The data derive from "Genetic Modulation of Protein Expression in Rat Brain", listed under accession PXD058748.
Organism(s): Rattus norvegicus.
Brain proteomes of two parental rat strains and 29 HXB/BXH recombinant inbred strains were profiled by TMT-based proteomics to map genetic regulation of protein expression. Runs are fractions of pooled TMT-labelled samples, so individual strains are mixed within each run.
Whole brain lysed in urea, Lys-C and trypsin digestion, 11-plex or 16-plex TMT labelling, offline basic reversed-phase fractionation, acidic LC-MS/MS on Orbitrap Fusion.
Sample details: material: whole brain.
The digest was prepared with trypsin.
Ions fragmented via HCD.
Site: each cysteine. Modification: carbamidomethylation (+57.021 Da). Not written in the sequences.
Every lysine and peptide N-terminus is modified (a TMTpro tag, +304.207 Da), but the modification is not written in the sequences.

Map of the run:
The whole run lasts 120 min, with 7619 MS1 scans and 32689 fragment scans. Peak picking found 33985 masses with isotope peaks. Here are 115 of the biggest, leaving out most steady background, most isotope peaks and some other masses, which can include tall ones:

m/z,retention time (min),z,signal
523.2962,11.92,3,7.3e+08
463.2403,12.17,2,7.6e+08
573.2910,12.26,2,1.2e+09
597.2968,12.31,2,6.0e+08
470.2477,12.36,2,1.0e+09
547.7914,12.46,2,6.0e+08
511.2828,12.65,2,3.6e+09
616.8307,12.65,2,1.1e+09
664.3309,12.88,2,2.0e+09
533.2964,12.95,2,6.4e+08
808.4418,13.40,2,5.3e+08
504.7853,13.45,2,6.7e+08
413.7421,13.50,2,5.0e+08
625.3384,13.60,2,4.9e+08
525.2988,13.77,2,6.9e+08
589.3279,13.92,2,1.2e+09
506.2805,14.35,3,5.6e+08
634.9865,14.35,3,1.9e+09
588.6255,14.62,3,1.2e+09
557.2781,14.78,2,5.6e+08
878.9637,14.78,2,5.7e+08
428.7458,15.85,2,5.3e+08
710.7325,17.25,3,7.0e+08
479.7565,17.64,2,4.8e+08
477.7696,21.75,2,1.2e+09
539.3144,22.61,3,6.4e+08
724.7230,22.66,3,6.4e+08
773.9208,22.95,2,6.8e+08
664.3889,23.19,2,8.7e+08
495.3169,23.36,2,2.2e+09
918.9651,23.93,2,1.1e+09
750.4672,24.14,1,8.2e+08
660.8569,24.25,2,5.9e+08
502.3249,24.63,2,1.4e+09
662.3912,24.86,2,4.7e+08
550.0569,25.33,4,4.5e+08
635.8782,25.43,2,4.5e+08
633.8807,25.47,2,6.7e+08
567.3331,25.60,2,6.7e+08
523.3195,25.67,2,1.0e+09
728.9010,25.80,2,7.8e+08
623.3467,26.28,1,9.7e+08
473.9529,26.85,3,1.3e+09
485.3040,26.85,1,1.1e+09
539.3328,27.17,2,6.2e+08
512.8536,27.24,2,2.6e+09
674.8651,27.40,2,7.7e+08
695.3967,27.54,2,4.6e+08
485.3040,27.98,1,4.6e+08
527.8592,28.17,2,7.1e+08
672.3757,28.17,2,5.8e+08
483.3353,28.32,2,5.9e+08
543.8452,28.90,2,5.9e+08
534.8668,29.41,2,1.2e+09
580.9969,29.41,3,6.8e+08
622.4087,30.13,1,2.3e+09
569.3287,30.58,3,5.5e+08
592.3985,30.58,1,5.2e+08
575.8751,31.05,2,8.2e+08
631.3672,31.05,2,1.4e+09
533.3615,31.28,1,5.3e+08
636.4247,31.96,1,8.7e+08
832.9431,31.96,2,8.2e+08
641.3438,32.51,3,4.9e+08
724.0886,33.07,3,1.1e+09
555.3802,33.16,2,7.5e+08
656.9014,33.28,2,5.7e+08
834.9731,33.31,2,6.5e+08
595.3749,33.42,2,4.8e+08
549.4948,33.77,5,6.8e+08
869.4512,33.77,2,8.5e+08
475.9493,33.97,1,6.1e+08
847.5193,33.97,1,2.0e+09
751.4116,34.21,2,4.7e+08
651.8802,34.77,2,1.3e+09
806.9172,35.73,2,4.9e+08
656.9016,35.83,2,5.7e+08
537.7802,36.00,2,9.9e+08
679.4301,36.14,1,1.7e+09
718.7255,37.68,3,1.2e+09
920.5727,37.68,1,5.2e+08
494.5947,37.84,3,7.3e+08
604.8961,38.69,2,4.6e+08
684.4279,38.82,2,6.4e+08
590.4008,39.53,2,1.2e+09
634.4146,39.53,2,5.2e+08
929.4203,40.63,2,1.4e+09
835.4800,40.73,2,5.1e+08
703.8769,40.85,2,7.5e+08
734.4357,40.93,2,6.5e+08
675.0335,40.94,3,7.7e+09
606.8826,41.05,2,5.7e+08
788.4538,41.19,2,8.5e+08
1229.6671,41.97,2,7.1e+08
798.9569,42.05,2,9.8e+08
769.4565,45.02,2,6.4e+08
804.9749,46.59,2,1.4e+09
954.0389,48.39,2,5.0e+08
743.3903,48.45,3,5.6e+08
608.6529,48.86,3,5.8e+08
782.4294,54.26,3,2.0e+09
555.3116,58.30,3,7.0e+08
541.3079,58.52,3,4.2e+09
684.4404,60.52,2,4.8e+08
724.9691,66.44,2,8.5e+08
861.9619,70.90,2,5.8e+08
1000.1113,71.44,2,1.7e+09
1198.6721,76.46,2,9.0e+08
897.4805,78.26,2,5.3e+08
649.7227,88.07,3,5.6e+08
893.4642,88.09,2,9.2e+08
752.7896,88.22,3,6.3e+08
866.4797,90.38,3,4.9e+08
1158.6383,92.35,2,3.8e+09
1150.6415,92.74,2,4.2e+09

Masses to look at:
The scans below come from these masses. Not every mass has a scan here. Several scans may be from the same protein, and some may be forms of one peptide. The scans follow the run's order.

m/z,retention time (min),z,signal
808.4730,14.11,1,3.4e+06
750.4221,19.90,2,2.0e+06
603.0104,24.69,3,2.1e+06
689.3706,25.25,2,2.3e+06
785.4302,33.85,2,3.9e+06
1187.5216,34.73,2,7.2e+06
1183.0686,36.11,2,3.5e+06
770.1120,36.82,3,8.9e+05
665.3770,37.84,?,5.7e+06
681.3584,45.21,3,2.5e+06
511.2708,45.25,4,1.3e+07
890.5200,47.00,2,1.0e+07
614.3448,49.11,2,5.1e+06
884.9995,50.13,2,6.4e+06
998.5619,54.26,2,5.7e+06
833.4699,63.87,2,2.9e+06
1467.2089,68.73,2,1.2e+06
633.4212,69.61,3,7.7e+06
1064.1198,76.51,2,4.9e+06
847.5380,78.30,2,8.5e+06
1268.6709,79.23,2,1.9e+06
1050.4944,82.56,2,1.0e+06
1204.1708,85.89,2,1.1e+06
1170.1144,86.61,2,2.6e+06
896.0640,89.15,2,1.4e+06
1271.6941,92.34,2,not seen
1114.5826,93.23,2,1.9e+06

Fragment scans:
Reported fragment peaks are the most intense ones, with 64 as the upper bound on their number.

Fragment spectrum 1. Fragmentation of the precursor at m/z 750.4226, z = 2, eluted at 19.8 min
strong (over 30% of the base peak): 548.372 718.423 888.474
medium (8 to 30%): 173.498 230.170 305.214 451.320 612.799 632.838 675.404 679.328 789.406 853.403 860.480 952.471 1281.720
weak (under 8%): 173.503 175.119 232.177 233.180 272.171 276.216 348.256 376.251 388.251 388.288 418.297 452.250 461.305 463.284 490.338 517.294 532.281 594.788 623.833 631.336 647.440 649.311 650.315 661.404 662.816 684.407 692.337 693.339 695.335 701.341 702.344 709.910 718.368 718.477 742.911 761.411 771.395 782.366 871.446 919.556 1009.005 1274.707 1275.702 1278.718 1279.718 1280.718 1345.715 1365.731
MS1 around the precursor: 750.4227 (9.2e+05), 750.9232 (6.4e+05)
Fragment ions:
451.320: y1 +K
548.372: y2 +P
647.440: y3 +V
718.477: y4 +A
919.556: y6 +NS
452.250: b1 +M[+15.9949]
695.335: b3 +EN
782.366: b4 +S
853.403: b5 +A
952.471: b6 +V
517.294: b2-CH4SO
631.336: b3-CH4SO
718.368: b4-CH4SO
789.406: b5-CH4SO
888.474: b6-CH4SO
718.423: parent-CH4SO²⁺
305.214: cleaved tag
Proposed sequence: M[+15.9949]ENSAVPK, probability 99%
Protein: Splicing factor 3b, subunit 2 (Predicted), isoform CRA_a (Sf3b2, A6HZ38)

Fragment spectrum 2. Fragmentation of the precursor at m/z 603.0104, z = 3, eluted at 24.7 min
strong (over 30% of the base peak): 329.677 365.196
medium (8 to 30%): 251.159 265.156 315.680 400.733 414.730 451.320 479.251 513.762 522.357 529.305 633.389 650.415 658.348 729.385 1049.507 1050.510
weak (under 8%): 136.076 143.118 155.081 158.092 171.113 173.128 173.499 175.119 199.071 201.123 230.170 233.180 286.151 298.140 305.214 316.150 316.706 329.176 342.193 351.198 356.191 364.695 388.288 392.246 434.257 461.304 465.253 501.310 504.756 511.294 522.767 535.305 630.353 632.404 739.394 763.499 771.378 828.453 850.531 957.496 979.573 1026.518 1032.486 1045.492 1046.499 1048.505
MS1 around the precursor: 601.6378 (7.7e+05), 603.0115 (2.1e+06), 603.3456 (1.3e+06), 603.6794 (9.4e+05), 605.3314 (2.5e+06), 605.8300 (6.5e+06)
Fragment ions:
451.320: y1 +K
522.357: y2 +A
650.415: y3 +Q
763.499: y4 +L
850.531: y5 +S
979.573: y6 +E
392.246: b1 +S
529.305: b2 +H
265.156: b2²⁺
658.348: b3 +E
329.677: b3²⁺
729.385: b4 +A
365.196: b4²⁺
828.453: b5 +V
414.730: b5²⁺
957.496: b6 +E
479.251: b6²⁺
522.767: b7²⁺ +S
632.404: y3-H2O
633.389: y3-NH3
511.294: b2-H2O
356.191: b4-H2O²⁺
1026.518: b7-H2O
513.762: b7-H2O²⁺
501.310: a2
630.353: a3
143.118: internal AV-CO
171.113: internal AV
173.128: internal SL-CO
201.123: internal SL
298.140: internal VES-H2O
316.150: internal VES
305.214: cleaved tag
Proposed sequence: SHEAVESLQAK, probability 99%
Protein: Bridge-like lipid transfer protein family member 3A (Bltp3a, A0A8I5ZTR4)

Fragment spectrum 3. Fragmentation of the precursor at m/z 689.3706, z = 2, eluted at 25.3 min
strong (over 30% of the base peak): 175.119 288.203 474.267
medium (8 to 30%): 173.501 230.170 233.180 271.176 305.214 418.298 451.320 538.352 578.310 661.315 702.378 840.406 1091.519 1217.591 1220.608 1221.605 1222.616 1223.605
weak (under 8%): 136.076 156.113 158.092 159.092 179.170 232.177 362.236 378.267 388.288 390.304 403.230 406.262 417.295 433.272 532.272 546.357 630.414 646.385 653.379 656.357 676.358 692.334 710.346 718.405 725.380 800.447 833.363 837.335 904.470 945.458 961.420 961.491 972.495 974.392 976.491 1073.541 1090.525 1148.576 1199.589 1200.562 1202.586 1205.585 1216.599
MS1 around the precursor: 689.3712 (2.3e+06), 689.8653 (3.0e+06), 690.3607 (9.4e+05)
Fragment ions:
175.119: y1 +R
288.203: y2 +L
474.267: y4 +GE
702.378: y6 +LD
945.458: y8 +QD
433.272: b1 +Q
676.358: b3 +QD
904.470: b5 +LD
961.491: b6 +G
1090.525: b7 +E
158.092: y1-NH3
271.176: y2-NH3
305.214: cleaved tag
Proposed sequence: QQDLDGELR, probability 98%
Protein: Cell division cycle 5-like protein (Cdc5l, O08837)

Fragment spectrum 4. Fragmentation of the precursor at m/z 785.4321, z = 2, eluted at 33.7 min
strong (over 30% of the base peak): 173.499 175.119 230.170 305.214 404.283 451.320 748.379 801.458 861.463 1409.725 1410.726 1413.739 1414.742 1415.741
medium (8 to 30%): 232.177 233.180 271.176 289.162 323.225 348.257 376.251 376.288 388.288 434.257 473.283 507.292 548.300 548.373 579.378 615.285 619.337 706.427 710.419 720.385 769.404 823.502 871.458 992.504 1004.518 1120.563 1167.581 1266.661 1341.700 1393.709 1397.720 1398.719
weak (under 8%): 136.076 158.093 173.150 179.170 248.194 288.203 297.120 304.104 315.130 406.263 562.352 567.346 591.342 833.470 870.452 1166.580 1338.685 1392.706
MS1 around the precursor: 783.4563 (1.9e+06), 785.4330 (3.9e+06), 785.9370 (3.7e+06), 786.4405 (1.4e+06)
Fragment ions:
175.119: y1 +R
288.203: y2 +L
473.283: y4 +GQ
801.458: y7 +TVQ
1166.580: y10 +YSD
404.283: b1 +V
567.346: b2 +Y
769.404: b4 +SD
870.452: b5 +T
158.093: y1-NH3
271.176: y2-NH3
376.288: a1
136.076: Y immonium
305.214: cleaved tag
Proposed sequence: VYSDTVQGQLR, probability 99%
Protein: Neurofascin (Nfasc, A6IC59)

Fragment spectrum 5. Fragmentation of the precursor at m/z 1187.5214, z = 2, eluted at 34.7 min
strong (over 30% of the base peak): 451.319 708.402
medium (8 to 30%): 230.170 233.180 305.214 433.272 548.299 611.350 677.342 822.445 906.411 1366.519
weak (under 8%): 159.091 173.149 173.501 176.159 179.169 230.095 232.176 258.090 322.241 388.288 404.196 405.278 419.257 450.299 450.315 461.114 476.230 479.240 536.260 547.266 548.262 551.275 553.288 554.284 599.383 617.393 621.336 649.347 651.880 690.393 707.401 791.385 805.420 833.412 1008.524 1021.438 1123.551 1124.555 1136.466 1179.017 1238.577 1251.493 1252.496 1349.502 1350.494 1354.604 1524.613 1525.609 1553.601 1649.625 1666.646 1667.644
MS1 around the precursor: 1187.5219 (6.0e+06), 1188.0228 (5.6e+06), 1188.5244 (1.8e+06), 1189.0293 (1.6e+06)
Fragment ions:
451.319: y1 +K
611.350: y2 +C
708.402: y3 +P
822.445: y4 +N
1008.524: y5 +W
1123.551: y6 +D
1238.577: y7 +D
433.272: b1 +Q
548.299: b2 +D
677.342: b3 +E
791.385: b4 +N
906.411: b5 +D
1021.438: b6 +D
1136.466: b7 +D
1251.493: b8 +D
1366.519: b9 +D
1666.646: b11 +WN
690.393: y3-H2O
805.420: y4-NH3
1349.502: b9-NH3
1649.625: b11-NH3
405.278: a1
649.347: a3
1179.017: parent-NH3²⁺
230.095: internal PC-CO
258.090: internal PC
461.114: internal DDDD
159.091: W immonium
305.214: cleaved tag
1124.555: y6 M+1
1252.496: b8 M+1
1350.494: b9-NH3 M+1
1667.644: b11 M+1
Proposed sequence: QDENDDDDDWNPCK, probability 99%
Protein: Importin subunit beta-1 (Kpnb1, P52296)

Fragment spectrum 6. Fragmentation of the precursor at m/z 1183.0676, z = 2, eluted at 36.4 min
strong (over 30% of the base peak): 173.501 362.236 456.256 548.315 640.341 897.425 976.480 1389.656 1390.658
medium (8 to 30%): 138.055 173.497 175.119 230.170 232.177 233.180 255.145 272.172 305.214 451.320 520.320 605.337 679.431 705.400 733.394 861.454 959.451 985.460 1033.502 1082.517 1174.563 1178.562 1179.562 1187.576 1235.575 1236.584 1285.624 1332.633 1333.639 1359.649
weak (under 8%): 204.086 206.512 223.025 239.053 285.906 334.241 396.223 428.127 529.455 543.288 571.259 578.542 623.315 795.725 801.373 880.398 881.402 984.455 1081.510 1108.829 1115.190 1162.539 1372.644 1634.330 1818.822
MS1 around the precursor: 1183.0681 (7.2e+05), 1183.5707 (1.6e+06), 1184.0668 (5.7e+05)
Fragment ions:
175.119: y1 +R
272.172: y2 +P
456.256: y4 +PS
543.288: y5 +S
640.341: y6 +P
897.425: y8 +PC
984.455: y9 +S
1081.510: y10 +P
1178.562: y11 +P
1235.575: y12 +G
1332.633: y13 +P
1389.656: y14 +G
362.236: b1 +G
548.315: b2 +W
605.337: b3 +G
733.394: b4 +Q
861.454: b5 +Q
976.480: b6 +D
1033.502: b7 +G
1187.576: b9 +PG
255.145: y2-NH3
623.315: y6-NH3
880.398: y8-NH3
959.451: b6-NH3
334.241: a1
520.320: a2
705.400: a4
1174.563: parent-NH3²⁺
305.214: cleaved tag
881.402: y8-NH3 M+1
1082.517: y10 M+1
1179.562: y11 M+1
1236.584: y12 M+1
1390.658: y14 M+1
Proposed sequence: GWGQQDGPGPPSPCPSPSPR, probability 99%
Protein: Capping protein regulator and myosin 1 linker 2 (Carmil2, A0A8I6AF10)

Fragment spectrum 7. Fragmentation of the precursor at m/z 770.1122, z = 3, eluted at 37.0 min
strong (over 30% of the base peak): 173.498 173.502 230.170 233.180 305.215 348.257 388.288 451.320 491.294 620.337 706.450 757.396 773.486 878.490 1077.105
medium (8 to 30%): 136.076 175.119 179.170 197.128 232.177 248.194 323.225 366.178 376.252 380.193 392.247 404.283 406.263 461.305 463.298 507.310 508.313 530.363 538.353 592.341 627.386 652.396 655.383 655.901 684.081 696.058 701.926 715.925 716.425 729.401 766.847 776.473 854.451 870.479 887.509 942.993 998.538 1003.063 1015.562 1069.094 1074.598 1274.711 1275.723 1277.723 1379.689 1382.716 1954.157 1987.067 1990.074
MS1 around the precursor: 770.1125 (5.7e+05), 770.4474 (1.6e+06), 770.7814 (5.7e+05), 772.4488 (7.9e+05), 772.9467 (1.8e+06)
Fragment ions:
451.320: y1 +K
538.353: y2 +S
652.396: y3 +N
878.490: y5 +PE
655.901: y6²⁺ +K
776.473: y8²⁺ +LQ
491.294: b1 +W
620.337: b2 +E
757.396: b3 +H
870.479: b4 +L
998.538: b5 +Q
715.925: b6²⁺ +K
463.298: a1
592.341: a2
729.401: a3
380.193: internal EHL
305.215: cleaved tag
716.425: b6²⁺ M+1
Proposed sequence: WEHLQKPENSK, probability 99%
Protein: Sortilin (Sort1, O54861)

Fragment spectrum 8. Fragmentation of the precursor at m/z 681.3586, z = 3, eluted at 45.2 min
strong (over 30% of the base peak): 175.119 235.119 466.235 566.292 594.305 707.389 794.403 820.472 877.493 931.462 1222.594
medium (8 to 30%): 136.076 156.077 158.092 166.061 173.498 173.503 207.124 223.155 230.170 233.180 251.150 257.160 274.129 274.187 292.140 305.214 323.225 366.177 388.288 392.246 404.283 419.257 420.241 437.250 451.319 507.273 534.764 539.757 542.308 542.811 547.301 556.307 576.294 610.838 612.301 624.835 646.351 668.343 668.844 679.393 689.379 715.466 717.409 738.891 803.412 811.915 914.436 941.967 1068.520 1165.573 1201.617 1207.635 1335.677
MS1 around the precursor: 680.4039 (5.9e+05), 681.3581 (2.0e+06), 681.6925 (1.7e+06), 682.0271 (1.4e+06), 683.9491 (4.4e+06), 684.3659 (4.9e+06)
Fragment ions:
175.119: y1 +R
274.187: y2 +V
437.250: y3 +Y
566.292: y4 +E
794.403: y6 +LD
931.462: y7 +H
466.235: y7²⁺
1068.520: y8 +H
534.764: y8²⁺
1165.573: y9 +P
1222.594: y10 +G
1335.677: y11 +L
668.343: y11²⁺
811.915: y14²⁺ +SSI
420.241: b1 +D
507.273: b2 +S
594.305: b3 +S
707.389: b4 +I
820.472: b5 +L
877.493: b6 +G
556.307: b8²⁺ +PH
624.835: b9²⁺ +H
738.891: b11²⁺ +LD
803.412: b12²⁺ +E
158.092: y1-NH3
257.160: y2-NH3
914.436: y7-NH3
576.294: b3-H2O
689.379: b4-H2O
547.301: b8-H2O²⁺
392.246: a1
679.393: a4
207.124: internal PH-CO
223.155: internal HL-CO
235.119: internal PH
251.150: internal HL
292.140: internal GPH
366.177: internal HLD
136.076: Y immonium
305.214: cleaved tag
668.844: y11²⁺ M+1
Proposed sequence: DSSILGPHHLDEYVR, probability 99%
Protein: Voltage-dependent P/Q-type calcium channel subunit alpha (Cacna1a, A0A0G2JXK1)

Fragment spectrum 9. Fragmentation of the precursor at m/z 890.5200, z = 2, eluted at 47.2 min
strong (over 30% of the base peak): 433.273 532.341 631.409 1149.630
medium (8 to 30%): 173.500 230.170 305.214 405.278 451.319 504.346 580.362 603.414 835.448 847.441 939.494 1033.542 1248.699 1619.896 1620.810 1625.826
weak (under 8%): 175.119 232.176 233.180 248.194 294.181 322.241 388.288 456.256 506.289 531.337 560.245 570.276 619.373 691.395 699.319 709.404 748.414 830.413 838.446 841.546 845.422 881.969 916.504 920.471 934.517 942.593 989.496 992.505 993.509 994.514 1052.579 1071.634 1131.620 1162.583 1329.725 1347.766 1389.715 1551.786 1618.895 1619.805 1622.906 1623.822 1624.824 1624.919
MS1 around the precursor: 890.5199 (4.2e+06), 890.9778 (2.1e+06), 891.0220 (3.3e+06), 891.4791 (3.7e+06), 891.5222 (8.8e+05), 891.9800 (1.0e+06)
Fragment ions:
451.319: y1 +K
580.362: y2 +E
709.404: y3 +E
838.446: y4 +E
939.494: y5 +T
1052.579: y6 +L
1149.630: y7 +P
1248.699: y8 +V
1347.766: y9 +V
433.273: b1 +Q
532.341: b2 +V
631.409: b3 +V
841.546: b5 +PL
942.593: b6 +T
1071.634: b7 +E
1329.725: b9 +EE
691.395: y3-H2O
1131.620: y7-H2O
405.278: a1
504.346: a2
603.414: a3
570.276: internal PLTEE
699.319: internal PLTEEE
305.214: cleaved tag
Proposed sequence: QVVPLTEEEK, probability 99%
Protein: Acyl-coenzyme A thioesterase 11 (Acot11, F1LX28)

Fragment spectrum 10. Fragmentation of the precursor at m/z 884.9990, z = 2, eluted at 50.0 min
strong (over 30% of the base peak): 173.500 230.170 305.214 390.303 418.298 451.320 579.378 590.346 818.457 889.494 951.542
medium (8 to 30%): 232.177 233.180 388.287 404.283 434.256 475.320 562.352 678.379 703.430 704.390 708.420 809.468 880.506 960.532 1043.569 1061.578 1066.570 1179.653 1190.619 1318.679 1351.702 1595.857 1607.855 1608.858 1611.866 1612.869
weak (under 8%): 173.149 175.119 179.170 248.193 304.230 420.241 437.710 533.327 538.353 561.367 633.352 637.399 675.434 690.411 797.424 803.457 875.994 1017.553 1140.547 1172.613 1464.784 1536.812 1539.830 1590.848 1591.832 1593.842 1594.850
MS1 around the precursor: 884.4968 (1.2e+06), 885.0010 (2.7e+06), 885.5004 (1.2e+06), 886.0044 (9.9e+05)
Fragment ions:
451.320: y1 +K
579.378: y2 +Q
708.420: y3 +E
809.468: y4 +T
880.506: y5 +A
951.542: y6 +A
1066.570: y7 +D
1179.653: y8 +I
1351.702: y10 +GD
418.298: b1 +L
475.320: b2 +G
590.346: b3 +D
703.430: b4 +I
818.457: b5 +D
889.494: b6 +A
960.532: b7 +A
1061.578: b8 +T
1190.619: b9 +E
1318.679: b10 +Q
561.367: y2-H2O
690.411: y3-H2O
1043.569: b8-H2O
1172.613: b9-H2O
390.303: a1
562.352: a3
675.434: a4
875.994: parent-H2O²⁺
305.214: cleaved tag
Proposed sequence: LGDIDAATEQK, probability 99%
Protein: Oxysterol-binding protein (Osbpl10, F1LWM8)

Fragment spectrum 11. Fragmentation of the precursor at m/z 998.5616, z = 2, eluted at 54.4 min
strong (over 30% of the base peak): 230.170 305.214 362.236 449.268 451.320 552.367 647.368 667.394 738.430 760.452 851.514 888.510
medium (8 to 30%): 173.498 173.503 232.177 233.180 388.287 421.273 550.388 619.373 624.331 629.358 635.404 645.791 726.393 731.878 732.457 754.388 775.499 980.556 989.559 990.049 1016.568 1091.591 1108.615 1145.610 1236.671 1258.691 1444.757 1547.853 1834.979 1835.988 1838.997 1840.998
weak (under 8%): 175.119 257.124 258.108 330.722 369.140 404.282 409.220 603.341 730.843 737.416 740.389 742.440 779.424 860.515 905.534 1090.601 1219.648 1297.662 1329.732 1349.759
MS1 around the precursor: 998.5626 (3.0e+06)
Fragment ions:
451.320: y1 +K
552.367: y2 +T
667.394: y3 +D
738.430: y4 +A
851.514: y5 +L
980.556: y6 +E
1108.615: y7 +Q
1236.671: y8 +Q
1349.759: y9 +L
1547.853: y11 +PT
362.236: b1 +G
449.268: b2 +S
647.368: b4 +PT
760.452: b5 +L
888.510: b6 +Q
1016.568: b7 +Q
1145.610: b8 +E
1258.691: b9 +L
1329.732: b10 +A
1444.757: b11 +D
1090.601: y7-H2O
1091.591: y7-NH3
1219.648: y8-NH3
629.358: b4-H2O
742.440: b5-H2O
421.273: a2
619.373: a4
732.457: a5
860.515: a6
989.559: parent-H2O²⁺
990.049: parent-NH3²⁺
257.124: internal QQ
258.108: internal QE
305.214: cleaved tag
Proposed sequence: GSPTLQQELADTK, probability 99%
Protein: Bridge-like lipid transfer protein family member 3A (Bltp3a, A0A8I5ZTR4)

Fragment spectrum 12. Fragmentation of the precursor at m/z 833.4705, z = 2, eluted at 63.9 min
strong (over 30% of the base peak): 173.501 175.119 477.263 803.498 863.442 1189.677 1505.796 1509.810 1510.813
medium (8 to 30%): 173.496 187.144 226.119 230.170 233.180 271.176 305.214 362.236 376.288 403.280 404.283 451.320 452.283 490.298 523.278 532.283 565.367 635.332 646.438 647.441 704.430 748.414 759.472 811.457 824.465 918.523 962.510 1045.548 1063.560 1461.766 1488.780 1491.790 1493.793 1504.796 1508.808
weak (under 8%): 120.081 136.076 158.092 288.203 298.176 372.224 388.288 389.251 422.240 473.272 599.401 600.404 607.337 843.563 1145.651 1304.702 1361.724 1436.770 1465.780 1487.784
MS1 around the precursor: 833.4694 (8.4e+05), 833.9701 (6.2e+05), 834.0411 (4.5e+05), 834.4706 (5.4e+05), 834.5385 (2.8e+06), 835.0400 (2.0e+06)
Fragment ions:
175.119: y1 +R
288.203: y2 +L
389.251: y3 +T
490.298: y4 +T
704.430: y6 +TI
803.498: y7 +V
918.523: y8 +D
1189.677: y11 +GTL
1304.702: y12 +D
362.236: b1 +G
477.263: b2 +D
635.332: b4 +GT
748.414: b5 +L
863.442: b6 +D
962.510: b7 +V
1063.560: b8 +T
158.092: y1-NH3
271.176: y2-NH3
372.224: y3-NH3
473.272: y4-NH3
1045.548: b8-H2O
607.337: a4
824.465: parent-H2O²⁺
305.214: cleaved tag
Proposed sequence: GDGTLDVTITTLR, probability 99%
Protein: Leucine-rich repeat and fibronectin type III domain-containing protein 1 (Lrfn1, P0C7J6)

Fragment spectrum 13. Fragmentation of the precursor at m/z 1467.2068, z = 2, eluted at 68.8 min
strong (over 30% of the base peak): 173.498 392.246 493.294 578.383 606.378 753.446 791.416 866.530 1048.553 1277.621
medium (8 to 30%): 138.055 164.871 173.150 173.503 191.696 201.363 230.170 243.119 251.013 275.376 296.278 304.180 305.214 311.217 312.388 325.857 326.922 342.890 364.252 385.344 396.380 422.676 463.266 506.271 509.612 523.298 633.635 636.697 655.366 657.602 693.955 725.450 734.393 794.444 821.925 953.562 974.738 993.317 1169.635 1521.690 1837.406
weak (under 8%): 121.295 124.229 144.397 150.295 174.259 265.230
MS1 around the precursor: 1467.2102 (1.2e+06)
Fragment ions:
523.298: y5
734.393: y8 +PGG
791.416: y9 +G
1048.553: y12 +SGL
1277.621: y15 +GGD
1521.690: y17 +ED
392.246: b1 +S
493.294: b2 +T
606.378: b3 +L
753.446: b4 +F
866.530: b5 +L
953.562: b6 +S
1169.635: b8 +TD
506.271: y5-NH3
364.252: a1
578.383: a3
725.450: a4
305.214: cleaved tag
Proposed sequence: STLFLSTDAGDEDGGDSGLGPGGPPGPR, probability 90%
Protein: SH3 and multiple ankyrin repeat domains protein 1 (Shank1, Q9WV48)

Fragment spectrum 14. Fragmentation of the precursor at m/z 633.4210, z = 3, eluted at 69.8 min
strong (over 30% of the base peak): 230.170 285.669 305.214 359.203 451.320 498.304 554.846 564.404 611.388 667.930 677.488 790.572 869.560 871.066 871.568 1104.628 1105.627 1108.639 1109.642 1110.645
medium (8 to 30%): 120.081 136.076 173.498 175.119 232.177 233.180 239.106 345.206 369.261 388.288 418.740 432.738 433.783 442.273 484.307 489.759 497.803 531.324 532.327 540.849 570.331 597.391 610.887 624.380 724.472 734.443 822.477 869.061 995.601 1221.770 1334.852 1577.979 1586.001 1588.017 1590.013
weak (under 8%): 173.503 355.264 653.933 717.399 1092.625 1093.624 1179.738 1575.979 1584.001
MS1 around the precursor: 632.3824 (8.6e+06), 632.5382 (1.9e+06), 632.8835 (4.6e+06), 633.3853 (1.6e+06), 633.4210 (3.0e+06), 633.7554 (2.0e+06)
Fragment ions:
451.320: y1 +K
564.404: y2 +I
677.488: y3 +L
790.572: y4 +L
369.261: b1²⁺ +K
433.783: b2²⁺ +E
995.601: b3 +E
498.304: b3²⁺
554.846: b4²⁺ +I
1221.770: b5 +L
611.388: b5²⁺
1334.852: b6 +L
667.930: b6²⁺
724.472: b7²⁺ +I
305.214: cleaved tag
Proposed sequence: KEEILLIK, probability 85% / KEELILIK, probability 15%
Mass alone cannot separate the I and L versions.
Protein: Multifunctional protein CAD (Cad, A0A8I5ZMM2)

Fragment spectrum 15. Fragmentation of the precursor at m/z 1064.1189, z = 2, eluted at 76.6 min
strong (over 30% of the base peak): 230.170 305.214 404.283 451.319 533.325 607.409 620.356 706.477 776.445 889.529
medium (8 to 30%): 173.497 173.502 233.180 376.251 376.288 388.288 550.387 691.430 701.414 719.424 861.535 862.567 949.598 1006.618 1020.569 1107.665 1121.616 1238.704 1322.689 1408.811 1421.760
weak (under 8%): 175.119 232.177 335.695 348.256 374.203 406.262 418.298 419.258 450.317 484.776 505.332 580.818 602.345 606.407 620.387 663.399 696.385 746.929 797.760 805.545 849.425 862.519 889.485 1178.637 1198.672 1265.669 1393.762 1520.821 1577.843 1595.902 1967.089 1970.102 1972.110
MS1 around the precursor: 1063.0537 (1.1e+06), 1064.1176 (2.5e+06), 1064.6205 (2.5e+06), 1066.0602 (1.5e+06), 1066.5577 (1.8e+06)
Fragment ions:
451.319: y1 +K
550.387: y2 +V
607.409: y3 +G
706.477: y4 +V
805.545: y5 +V
862.567: y6 +G
949.598: y7 +S
1006.618: y8 +G
1107.665: y9 +T
1238.704: y10 +M
1408.811: y12 +GL
404.283: b1 +V
533.325: b2 +E
620.356: b3 +S
719.424: b4 +V
776.445: b5 +G
889.529: b6 +L
1020.569: b7 +M
1121.616: b8 +T
1178.637: b9 +G
1265.669: b10 +S
1322.689: b11 +G
1421.760: b12 +V
1520.821: b13 +V
1577.843: b14 +G
602.345: b3-H2O
701.414: b4-H2O
376.288: a1
505.332: a2
691.430: a4
861.535: a6
1393.762: a12
305.214: cleaved tag
Proposed sequence: VESVGLMTGSGVVGVK, probability 99%
Protein: Multifunctional protein CAD (Cad, A0A8I5ZMM2)

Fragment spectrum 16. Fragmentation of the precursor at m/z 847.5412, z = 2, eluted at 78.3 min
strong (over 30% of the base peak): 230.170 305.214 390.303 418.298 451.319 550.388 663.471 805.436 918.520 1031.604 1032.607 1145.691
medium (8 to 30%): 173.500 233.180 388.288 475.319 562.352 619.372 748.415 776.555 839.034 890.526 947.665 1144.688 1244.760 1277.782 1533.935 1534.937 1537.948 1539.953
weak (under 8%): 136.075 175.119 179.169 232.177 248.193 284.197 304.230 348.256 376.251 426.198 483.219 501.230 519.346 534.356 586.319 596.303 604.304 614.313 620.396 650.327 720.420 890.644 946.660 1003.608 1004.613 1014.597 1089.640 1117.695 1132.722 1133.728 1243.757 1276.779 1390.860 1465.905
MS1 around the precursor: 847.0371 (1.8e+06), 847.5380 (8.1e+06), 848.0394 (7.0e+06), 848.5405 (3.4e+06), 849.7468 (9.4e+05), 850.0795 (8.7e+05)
Fragment ions:
451.319: y1 +K
550.388: y2 +V
663.471: y3 +I
776.555: y4 +I
946.660: y6 +GL
1132.722: y8 +GE
1276.779: y10 +GS
418.298: b1 +L
475.319: b2 +G
562.352: b3 +S
619.372: b4 +G
748.415: b5 +E
805.436: b6 +G
918.520: b7 +L
1031.604: b8 +I
1144.688: b9 +I
1243.757: b10 +V
390.303: a1
534.356: a3
720.420: a5
890.526: a7
1003.608: a8
284.197: internal GLI
305.214: cleaved tag
947.665: y6 M+1
1004.613: a8 M+1
Proposed sequence: LGSGEGLIIVK, probability 99%
Protein: Rap guanine nucleotide exchange factor 4 (Rapgef4, D3KR63)

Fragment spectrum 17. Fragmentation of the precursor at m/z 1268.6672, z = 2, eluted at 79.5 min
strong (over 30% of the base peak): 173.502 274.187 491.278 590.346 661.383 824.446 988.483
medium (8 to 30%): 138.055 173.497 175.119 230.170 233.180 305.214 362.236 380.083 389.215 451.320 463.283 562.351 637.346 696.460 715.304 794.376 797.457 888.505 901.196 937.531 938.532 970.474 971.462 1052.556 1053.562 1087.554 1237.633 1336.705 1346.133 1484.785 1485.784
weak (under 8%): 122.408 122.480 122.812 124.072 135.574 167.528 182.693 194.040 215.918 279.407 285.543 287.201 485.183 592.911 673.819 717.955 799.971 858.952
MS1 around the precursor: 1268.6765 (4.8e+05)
Fragment ions:
175.119: y1 +R
274.187: y2 +V
389.215: y3 +D
794.376: y7
988.483: y9 +PP
1087.554: y10 +V
1484.785: y14
362.236: b1 +G
491.278: b2 +E
590.346: b3 +V
661.383: b4 +A
824.446: b5 +Y
937.531: b6 +I
1052.556: b7 +D
1237.633: b9 +GQ
1336.705: b10 +V
970.474: y9-H2O
971.462: y9-NH3
463.283: a2
562.351: a3
305.214: cleaved tag
1053.562: b7 M+1
1485.784: y14 M+1
Proposed sequence: GEVAYIDGQVLVPPGYGQDVR, probability 99%
Protein: Multifunctional protein CAD (Cad, A0A8I5ZMM2)

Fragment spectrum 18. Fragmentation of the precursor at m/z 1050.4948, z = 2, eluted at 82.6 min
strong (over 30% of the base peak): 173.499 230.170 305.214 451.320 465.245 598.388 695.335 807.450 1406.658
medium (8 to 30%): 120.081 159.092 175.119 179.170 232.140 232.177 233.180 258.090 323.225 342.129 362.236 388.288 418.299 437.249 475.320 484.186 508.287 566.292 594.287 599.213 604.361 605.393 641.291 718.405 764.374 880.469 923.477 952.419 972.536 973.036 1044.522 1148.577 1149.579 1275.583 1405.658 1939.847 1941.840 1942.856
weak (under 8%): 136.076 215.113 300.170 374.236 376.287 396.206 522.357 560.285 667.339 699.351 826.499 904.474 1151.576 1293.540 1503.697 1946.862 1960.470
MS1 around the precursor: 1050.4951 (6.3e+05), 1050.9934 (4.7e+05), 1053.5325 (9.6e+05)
Fragment ions:
175.119: y1 +R
232.140: y2 +G
508.287: y4 +LY
807.450: y6 +WL
1148.577: y9 +PED
1405.658: y11 +PC
465.245: b1 +C
594.287: b2 +E
695.335: b3 +T
952.419: b5 +PC
1293.540: b8 +PED
215.113: y2-NH3
904.474: y7-H2O
437.249: a1
566.292: a2
667.339: a3
342.129: internal PED
484.186: internal PCPE
599.213: internal PCPED
641.291: internal PEDWL
136.076: Y immonium
159.092: W immonium
305.214: cleaved tag
1149.579: y9 M+1
Proposed sequence: CETPCPEDWLLYGR, probability 99%
Protein: C-type lectin domain family 2 member L (Clec2l, Q0ZCA7)

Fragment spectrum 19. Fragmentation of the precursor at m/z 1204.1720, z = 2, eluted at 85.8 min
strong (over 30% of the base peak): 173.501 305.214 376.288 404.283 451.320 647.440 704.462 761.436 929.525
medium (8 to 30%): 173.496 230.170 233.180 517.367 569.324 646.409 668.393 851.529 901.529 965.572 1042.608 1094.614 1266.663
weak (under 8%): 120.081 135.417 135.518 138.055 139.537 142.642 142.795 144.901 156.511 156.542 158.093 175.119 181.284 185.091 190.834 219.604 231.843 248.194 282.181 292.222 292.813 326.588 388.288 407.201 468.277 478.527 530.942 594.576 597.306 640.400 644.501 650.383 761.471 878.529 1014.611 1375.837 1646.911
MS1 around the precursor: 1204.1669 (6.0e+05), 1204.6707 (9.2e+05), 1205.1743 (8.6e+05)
Fragment ions:
451.320: y1 +K
647.440: y3 +PV
704.462: y4 +G
851.529: y5 +F
965.572: y6 +N
1094.614: y7 +E
1266.663: y9 +GD
1646.911: y13
404.283: b1 +V
517.367: b2 +L
646.409: b3 +E
761.436: b4 +D
929.525: b6 +PA
1042.608: b7 +I
376.288: a1
901.529: a6
1014.611: a7
282.181: internal PAI
120.081: F immonium
305.214: cleaved tag
Proposed sequence: VLEDPAIVGDENFGPVK, probability 99%
Protein: NAD kinase (Nadk, A0A8I6AFT7)

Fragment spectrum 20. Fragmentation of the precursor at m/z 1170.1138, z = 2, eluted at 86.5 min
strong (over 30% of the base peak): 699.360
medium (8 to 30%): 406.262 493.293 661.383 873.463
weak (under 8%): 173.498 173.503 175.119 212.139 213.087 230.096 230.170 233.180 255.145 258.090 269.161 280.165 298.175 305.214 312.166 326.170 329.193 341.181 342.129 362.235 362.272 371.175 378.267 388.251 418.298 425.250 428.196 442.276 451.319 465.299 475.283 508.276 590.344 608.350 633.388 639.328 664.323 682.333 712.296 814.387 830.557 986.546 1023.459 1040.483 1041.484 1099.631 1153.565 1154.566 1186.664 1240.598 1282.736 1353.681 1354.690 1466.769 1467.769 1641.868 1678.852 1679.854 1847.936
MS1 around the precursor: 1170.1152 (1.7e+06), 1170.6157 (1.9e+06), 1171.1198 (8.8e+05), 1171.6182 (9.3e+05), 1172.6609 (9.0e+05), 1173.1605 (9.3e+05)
Fragment ions:
175.119: y1 +R
329.193: y3 +GP
442.276: y4 +L
699.360: y6 +PC
814.387: y7 +D
1040.483: y9 +PE
1153.565: y10 +L
1240.598: y11 +S
1353.681: y12 +L
1466.769: y13 +I
1678.852: y15 +PD
406.262: b1 +T
493.293: b2 +S
590.344: b3 +P
661.383: b4 +A
873.463: b6 +PD
986.546: b7 +I
1099.631: b8 +L
1186.664: b9 +S
255.145: y2-NH3
312.166: y3-NH3
425.250: y4-NH3
682.333: y6-NH3
1023.459: y9-NH3
475.283: b2-H2O
378.267: a1
465.299: a2
633.388: a4
213.087: internal PD
230.096: internal PC-CO
258.090: internal PC
280.165: internal SLP-H2O
298.175: internal SLP
326.170: internal PDI
342.129: internal PED
371.175: internal PCL
428.196: internal PCLG
712.296: internal PEDPCL
305.214: cleaved tag
1041.484: y9 M+1
1154.566: y10 M+1
1354.690: y12 M+1
1679.854: y15 M+1
Proposed sequence: TSPAPDILSLPEDPCLGPR, probability 99%
Protein: Capping protein regulator and myosin 1 linker 2 (Carmil2, A0A8I6AF10)

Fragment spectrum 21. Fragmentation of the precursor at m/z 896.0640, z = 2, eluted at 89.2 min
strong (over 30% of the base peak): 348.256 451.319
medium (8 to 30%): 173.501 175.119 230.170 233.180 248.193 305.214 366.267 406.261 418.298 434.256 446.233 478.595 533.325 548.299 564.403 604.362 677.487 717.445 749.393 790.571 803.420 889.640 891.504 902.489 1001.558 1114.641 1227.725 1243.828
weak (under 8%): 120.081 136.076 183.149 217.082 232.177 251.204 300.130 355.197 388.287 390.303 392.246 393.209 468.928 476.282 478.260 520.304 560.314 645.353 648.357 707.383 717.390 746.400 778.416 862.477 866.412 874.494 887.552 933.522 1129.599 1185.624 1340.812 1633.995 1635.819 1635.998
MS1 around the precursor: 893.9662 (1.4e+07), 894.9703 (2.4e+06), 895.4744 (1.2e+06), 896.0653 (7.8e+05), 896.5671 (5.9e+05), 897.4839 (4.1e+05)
Fragment ions:
451.319: y1 +K
564.403: y2 +L
677.487: y3 +L
790.571: y4 +L
889.640: y5 +V
1243.828: y9
434.256: b1 +E
548.299: b2 +N
645.353: b3 +P
746.400: b4 +T
803.420: b5 +G
902.489: b6 +V
1001.558: b7 +V
1114.641: b8 +L
1227.725: b9 +L
1340.812: b10 +L
406.261: a1
520.304: a2
874.494: a6
887.552: parent-NH3²⁺
355.197: internal PTGV
305.214: cleaved tag
Proposed sequence: ENPTGVVLLLK, probability 99%
Protein: Connector enhancer of kinase suppressor of ras 3 (Cnksr3, Q5SGD7)

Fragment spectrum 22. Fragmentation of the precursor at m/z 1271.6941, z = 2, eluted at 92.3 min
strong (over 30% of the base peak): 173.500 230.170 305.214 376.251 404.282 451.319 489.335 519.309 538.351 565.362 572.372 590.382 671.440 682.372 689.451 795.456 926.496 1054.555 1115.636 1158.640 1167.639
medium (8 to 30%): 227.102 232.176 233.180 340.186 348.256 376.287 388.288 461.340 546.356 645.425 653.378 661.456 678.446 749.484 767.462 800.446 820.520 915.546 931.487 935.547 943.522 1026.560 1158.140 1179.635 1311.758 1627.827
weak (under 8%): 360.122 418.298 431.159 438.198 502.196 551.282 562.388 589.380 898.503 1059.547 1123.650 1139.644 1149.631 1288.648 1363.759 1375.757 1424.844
Fragment ions:
451.319: y1 +K
565.362: y2 +N
678.446: y3 +L
749.484: y4 +A
820.520: y5 +A
935.547: y6 +D
1179.635: y8 +PM[+15.9949]
1375.757: y10 +PV
404.282: b1 +V
519.309: b2 +D
682.372: b3 +Y
795.456: b4 +I
926.496: b5 +M
1054.555: b6 +Q
1167.639: b7 +L
1363.759: b9 +PV
1115.636: y8-CH4SO
1311.758: y10-CH4SO
1424.844: y11-CH4SO
800.446: y12-NH3²⁺
1149.631: b7-H2O
376.287: a1
767.462: a4
898.503: a5
1026.560: a6
1139.644: a7
360.122: internal PM[+15.9949]D
431.159: internal PM[+15.9949]DA
502.196: internal PM[+15.9949]DAA
305.214: cleaved tag
Proposed sequence: VDYIMQLPVPM[+15.9949]DAALNK, probability 99%
Protein: Ubiquitin carboxyl-terminal hydrolase (Usp5, A6ILL7)

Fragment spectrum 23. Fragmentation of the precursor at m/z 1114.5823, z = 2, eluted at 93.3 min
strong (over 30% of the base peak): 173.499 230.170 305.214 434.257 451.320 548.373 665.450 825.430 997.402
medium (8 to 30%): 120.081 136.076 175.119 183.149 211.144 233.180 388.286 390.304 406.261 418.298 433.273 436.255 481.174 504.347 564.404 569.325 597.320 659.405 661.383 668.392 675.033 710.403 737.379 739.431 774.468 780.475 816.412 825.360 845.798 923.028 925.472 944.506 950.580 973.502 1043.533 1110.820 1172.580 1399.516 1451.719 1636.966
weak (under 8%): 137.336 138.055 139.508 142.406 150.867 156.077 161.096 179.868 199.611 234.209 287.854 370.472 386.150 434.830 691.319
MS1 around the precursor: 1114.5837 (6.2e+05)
Fragment ions:
451.320: y1 +K
564.404: y2 +L
665.450: y3 +T
780.475: y4 +D
434.257: b1 +E
597.320: b2 +Y
710.403: b3 +L
825.430: b4 +D
1043.533: b6 +FA
1172.580: b7 +E
406.261: a1
569.325: a2
120.081: F immonium
136.076: Y immonium
305.214: cleaved tag
Proposed sequence: EYLDFAEFEDTLK, probability 99%
Protein: LisH domain-containing protein ARMC9 (Armc9, A1A5P5)

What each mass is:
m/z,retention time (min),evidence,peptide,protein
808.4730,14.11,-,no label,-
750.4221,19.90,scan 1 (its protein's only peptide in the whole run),M[+15.9949]ENSAVPK,Sf3b2 (rests on one peptide)
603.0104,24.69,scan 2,SHEAVESLQAK,Bltp3a
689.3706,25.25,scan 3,QQDLDGELR,Cdc5l
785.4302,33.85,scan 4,VYSDTVQGQLR,Nfasc
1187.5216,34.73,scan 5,QDENDDDDDWNPCK,Kpnb1
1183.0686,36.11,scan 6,GWGQQDGPGPPSPCPSPSPR,Carmil2
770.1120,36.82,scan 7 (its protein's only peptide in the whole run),WEHLQKPENSK,Sort1 (rests on one peptide)
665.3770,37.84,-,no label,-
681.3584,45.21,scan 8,DSSILGPHHLDEYVR,Cacna1a
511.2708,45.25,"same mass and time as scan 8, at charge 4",DSSILGPHHLDEYVR,Cacna1a
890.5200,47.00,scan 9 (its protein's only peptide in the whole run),QVVPLTEEEK,Acot11 (rests on one peptide)
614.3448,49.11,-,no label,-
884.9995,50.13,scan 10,LGDIDAATEQK,Osbpl10
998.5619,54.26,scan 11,GSPTLQQELADTK,Bltp3a
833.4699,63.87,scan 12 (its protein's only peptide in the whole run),GDGTLDVTITTLR,Lrfn1 (rests on one peptide)
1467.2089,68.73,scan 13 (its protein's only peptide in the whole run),STLFLSTDAGDEDGGDSGLGPGGPPGPR,Shank1 (rests on one peptide)
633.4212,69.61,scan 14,KEEILLIK,Cad
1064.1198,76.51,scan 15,VESVGLMTGSGVVGVK,Cad
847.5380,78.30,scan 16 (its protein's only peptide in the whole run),LGSGEGLIIVK,Rapgef4 (rests on one peptide)
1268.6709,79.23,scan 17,GEVAYIDGQVLVPPGYGQDVR,Cad
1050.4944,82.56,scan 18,CETPCPEDWLLYGR,Clec2l
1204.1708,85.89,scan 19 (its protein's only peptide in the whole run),VLEDPAIVGDENFGPVK,Nadk (rests on one peptide)
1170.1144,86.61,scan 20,TSPAPDILSLPEDPCLGPR,Carmil2
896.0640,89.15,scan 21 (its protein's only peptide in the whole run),ENPTGVVLLLK,Cnksr3 (rests on one peptide)
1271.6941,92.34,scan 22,VDYIMQLPVPM[+15.9949]DAALNK,Usp5
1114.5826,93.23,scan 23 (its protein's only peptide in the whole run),EYLDFAEFEDTLK,Armc9 (rests on one peptide)

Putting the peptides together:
- Scans 2 and 11: 2 peptides of Bridge-like lipid transfer protein family member 3A (Bltp3a, A0A8I5ZTR4). These scans cover residues 966-976 and 1409-1421 of its 1447 residues.
- Scans 6 and 20: 2 peptides of Capping protein regulator and myosin 1 linker 2 (Carmil2, A0A8I6AF10). These scans cover residues 1264-1283 and 1285-1303 of its 1395 residues.
- Scans 14, 15 and 17: 3 peptides of Multifunctional protein CAD (Cad, A0A8I5ZMM2). These scans cover residues 1326-1341, 1697-1704 and 1869-1889 of its 2321 residues.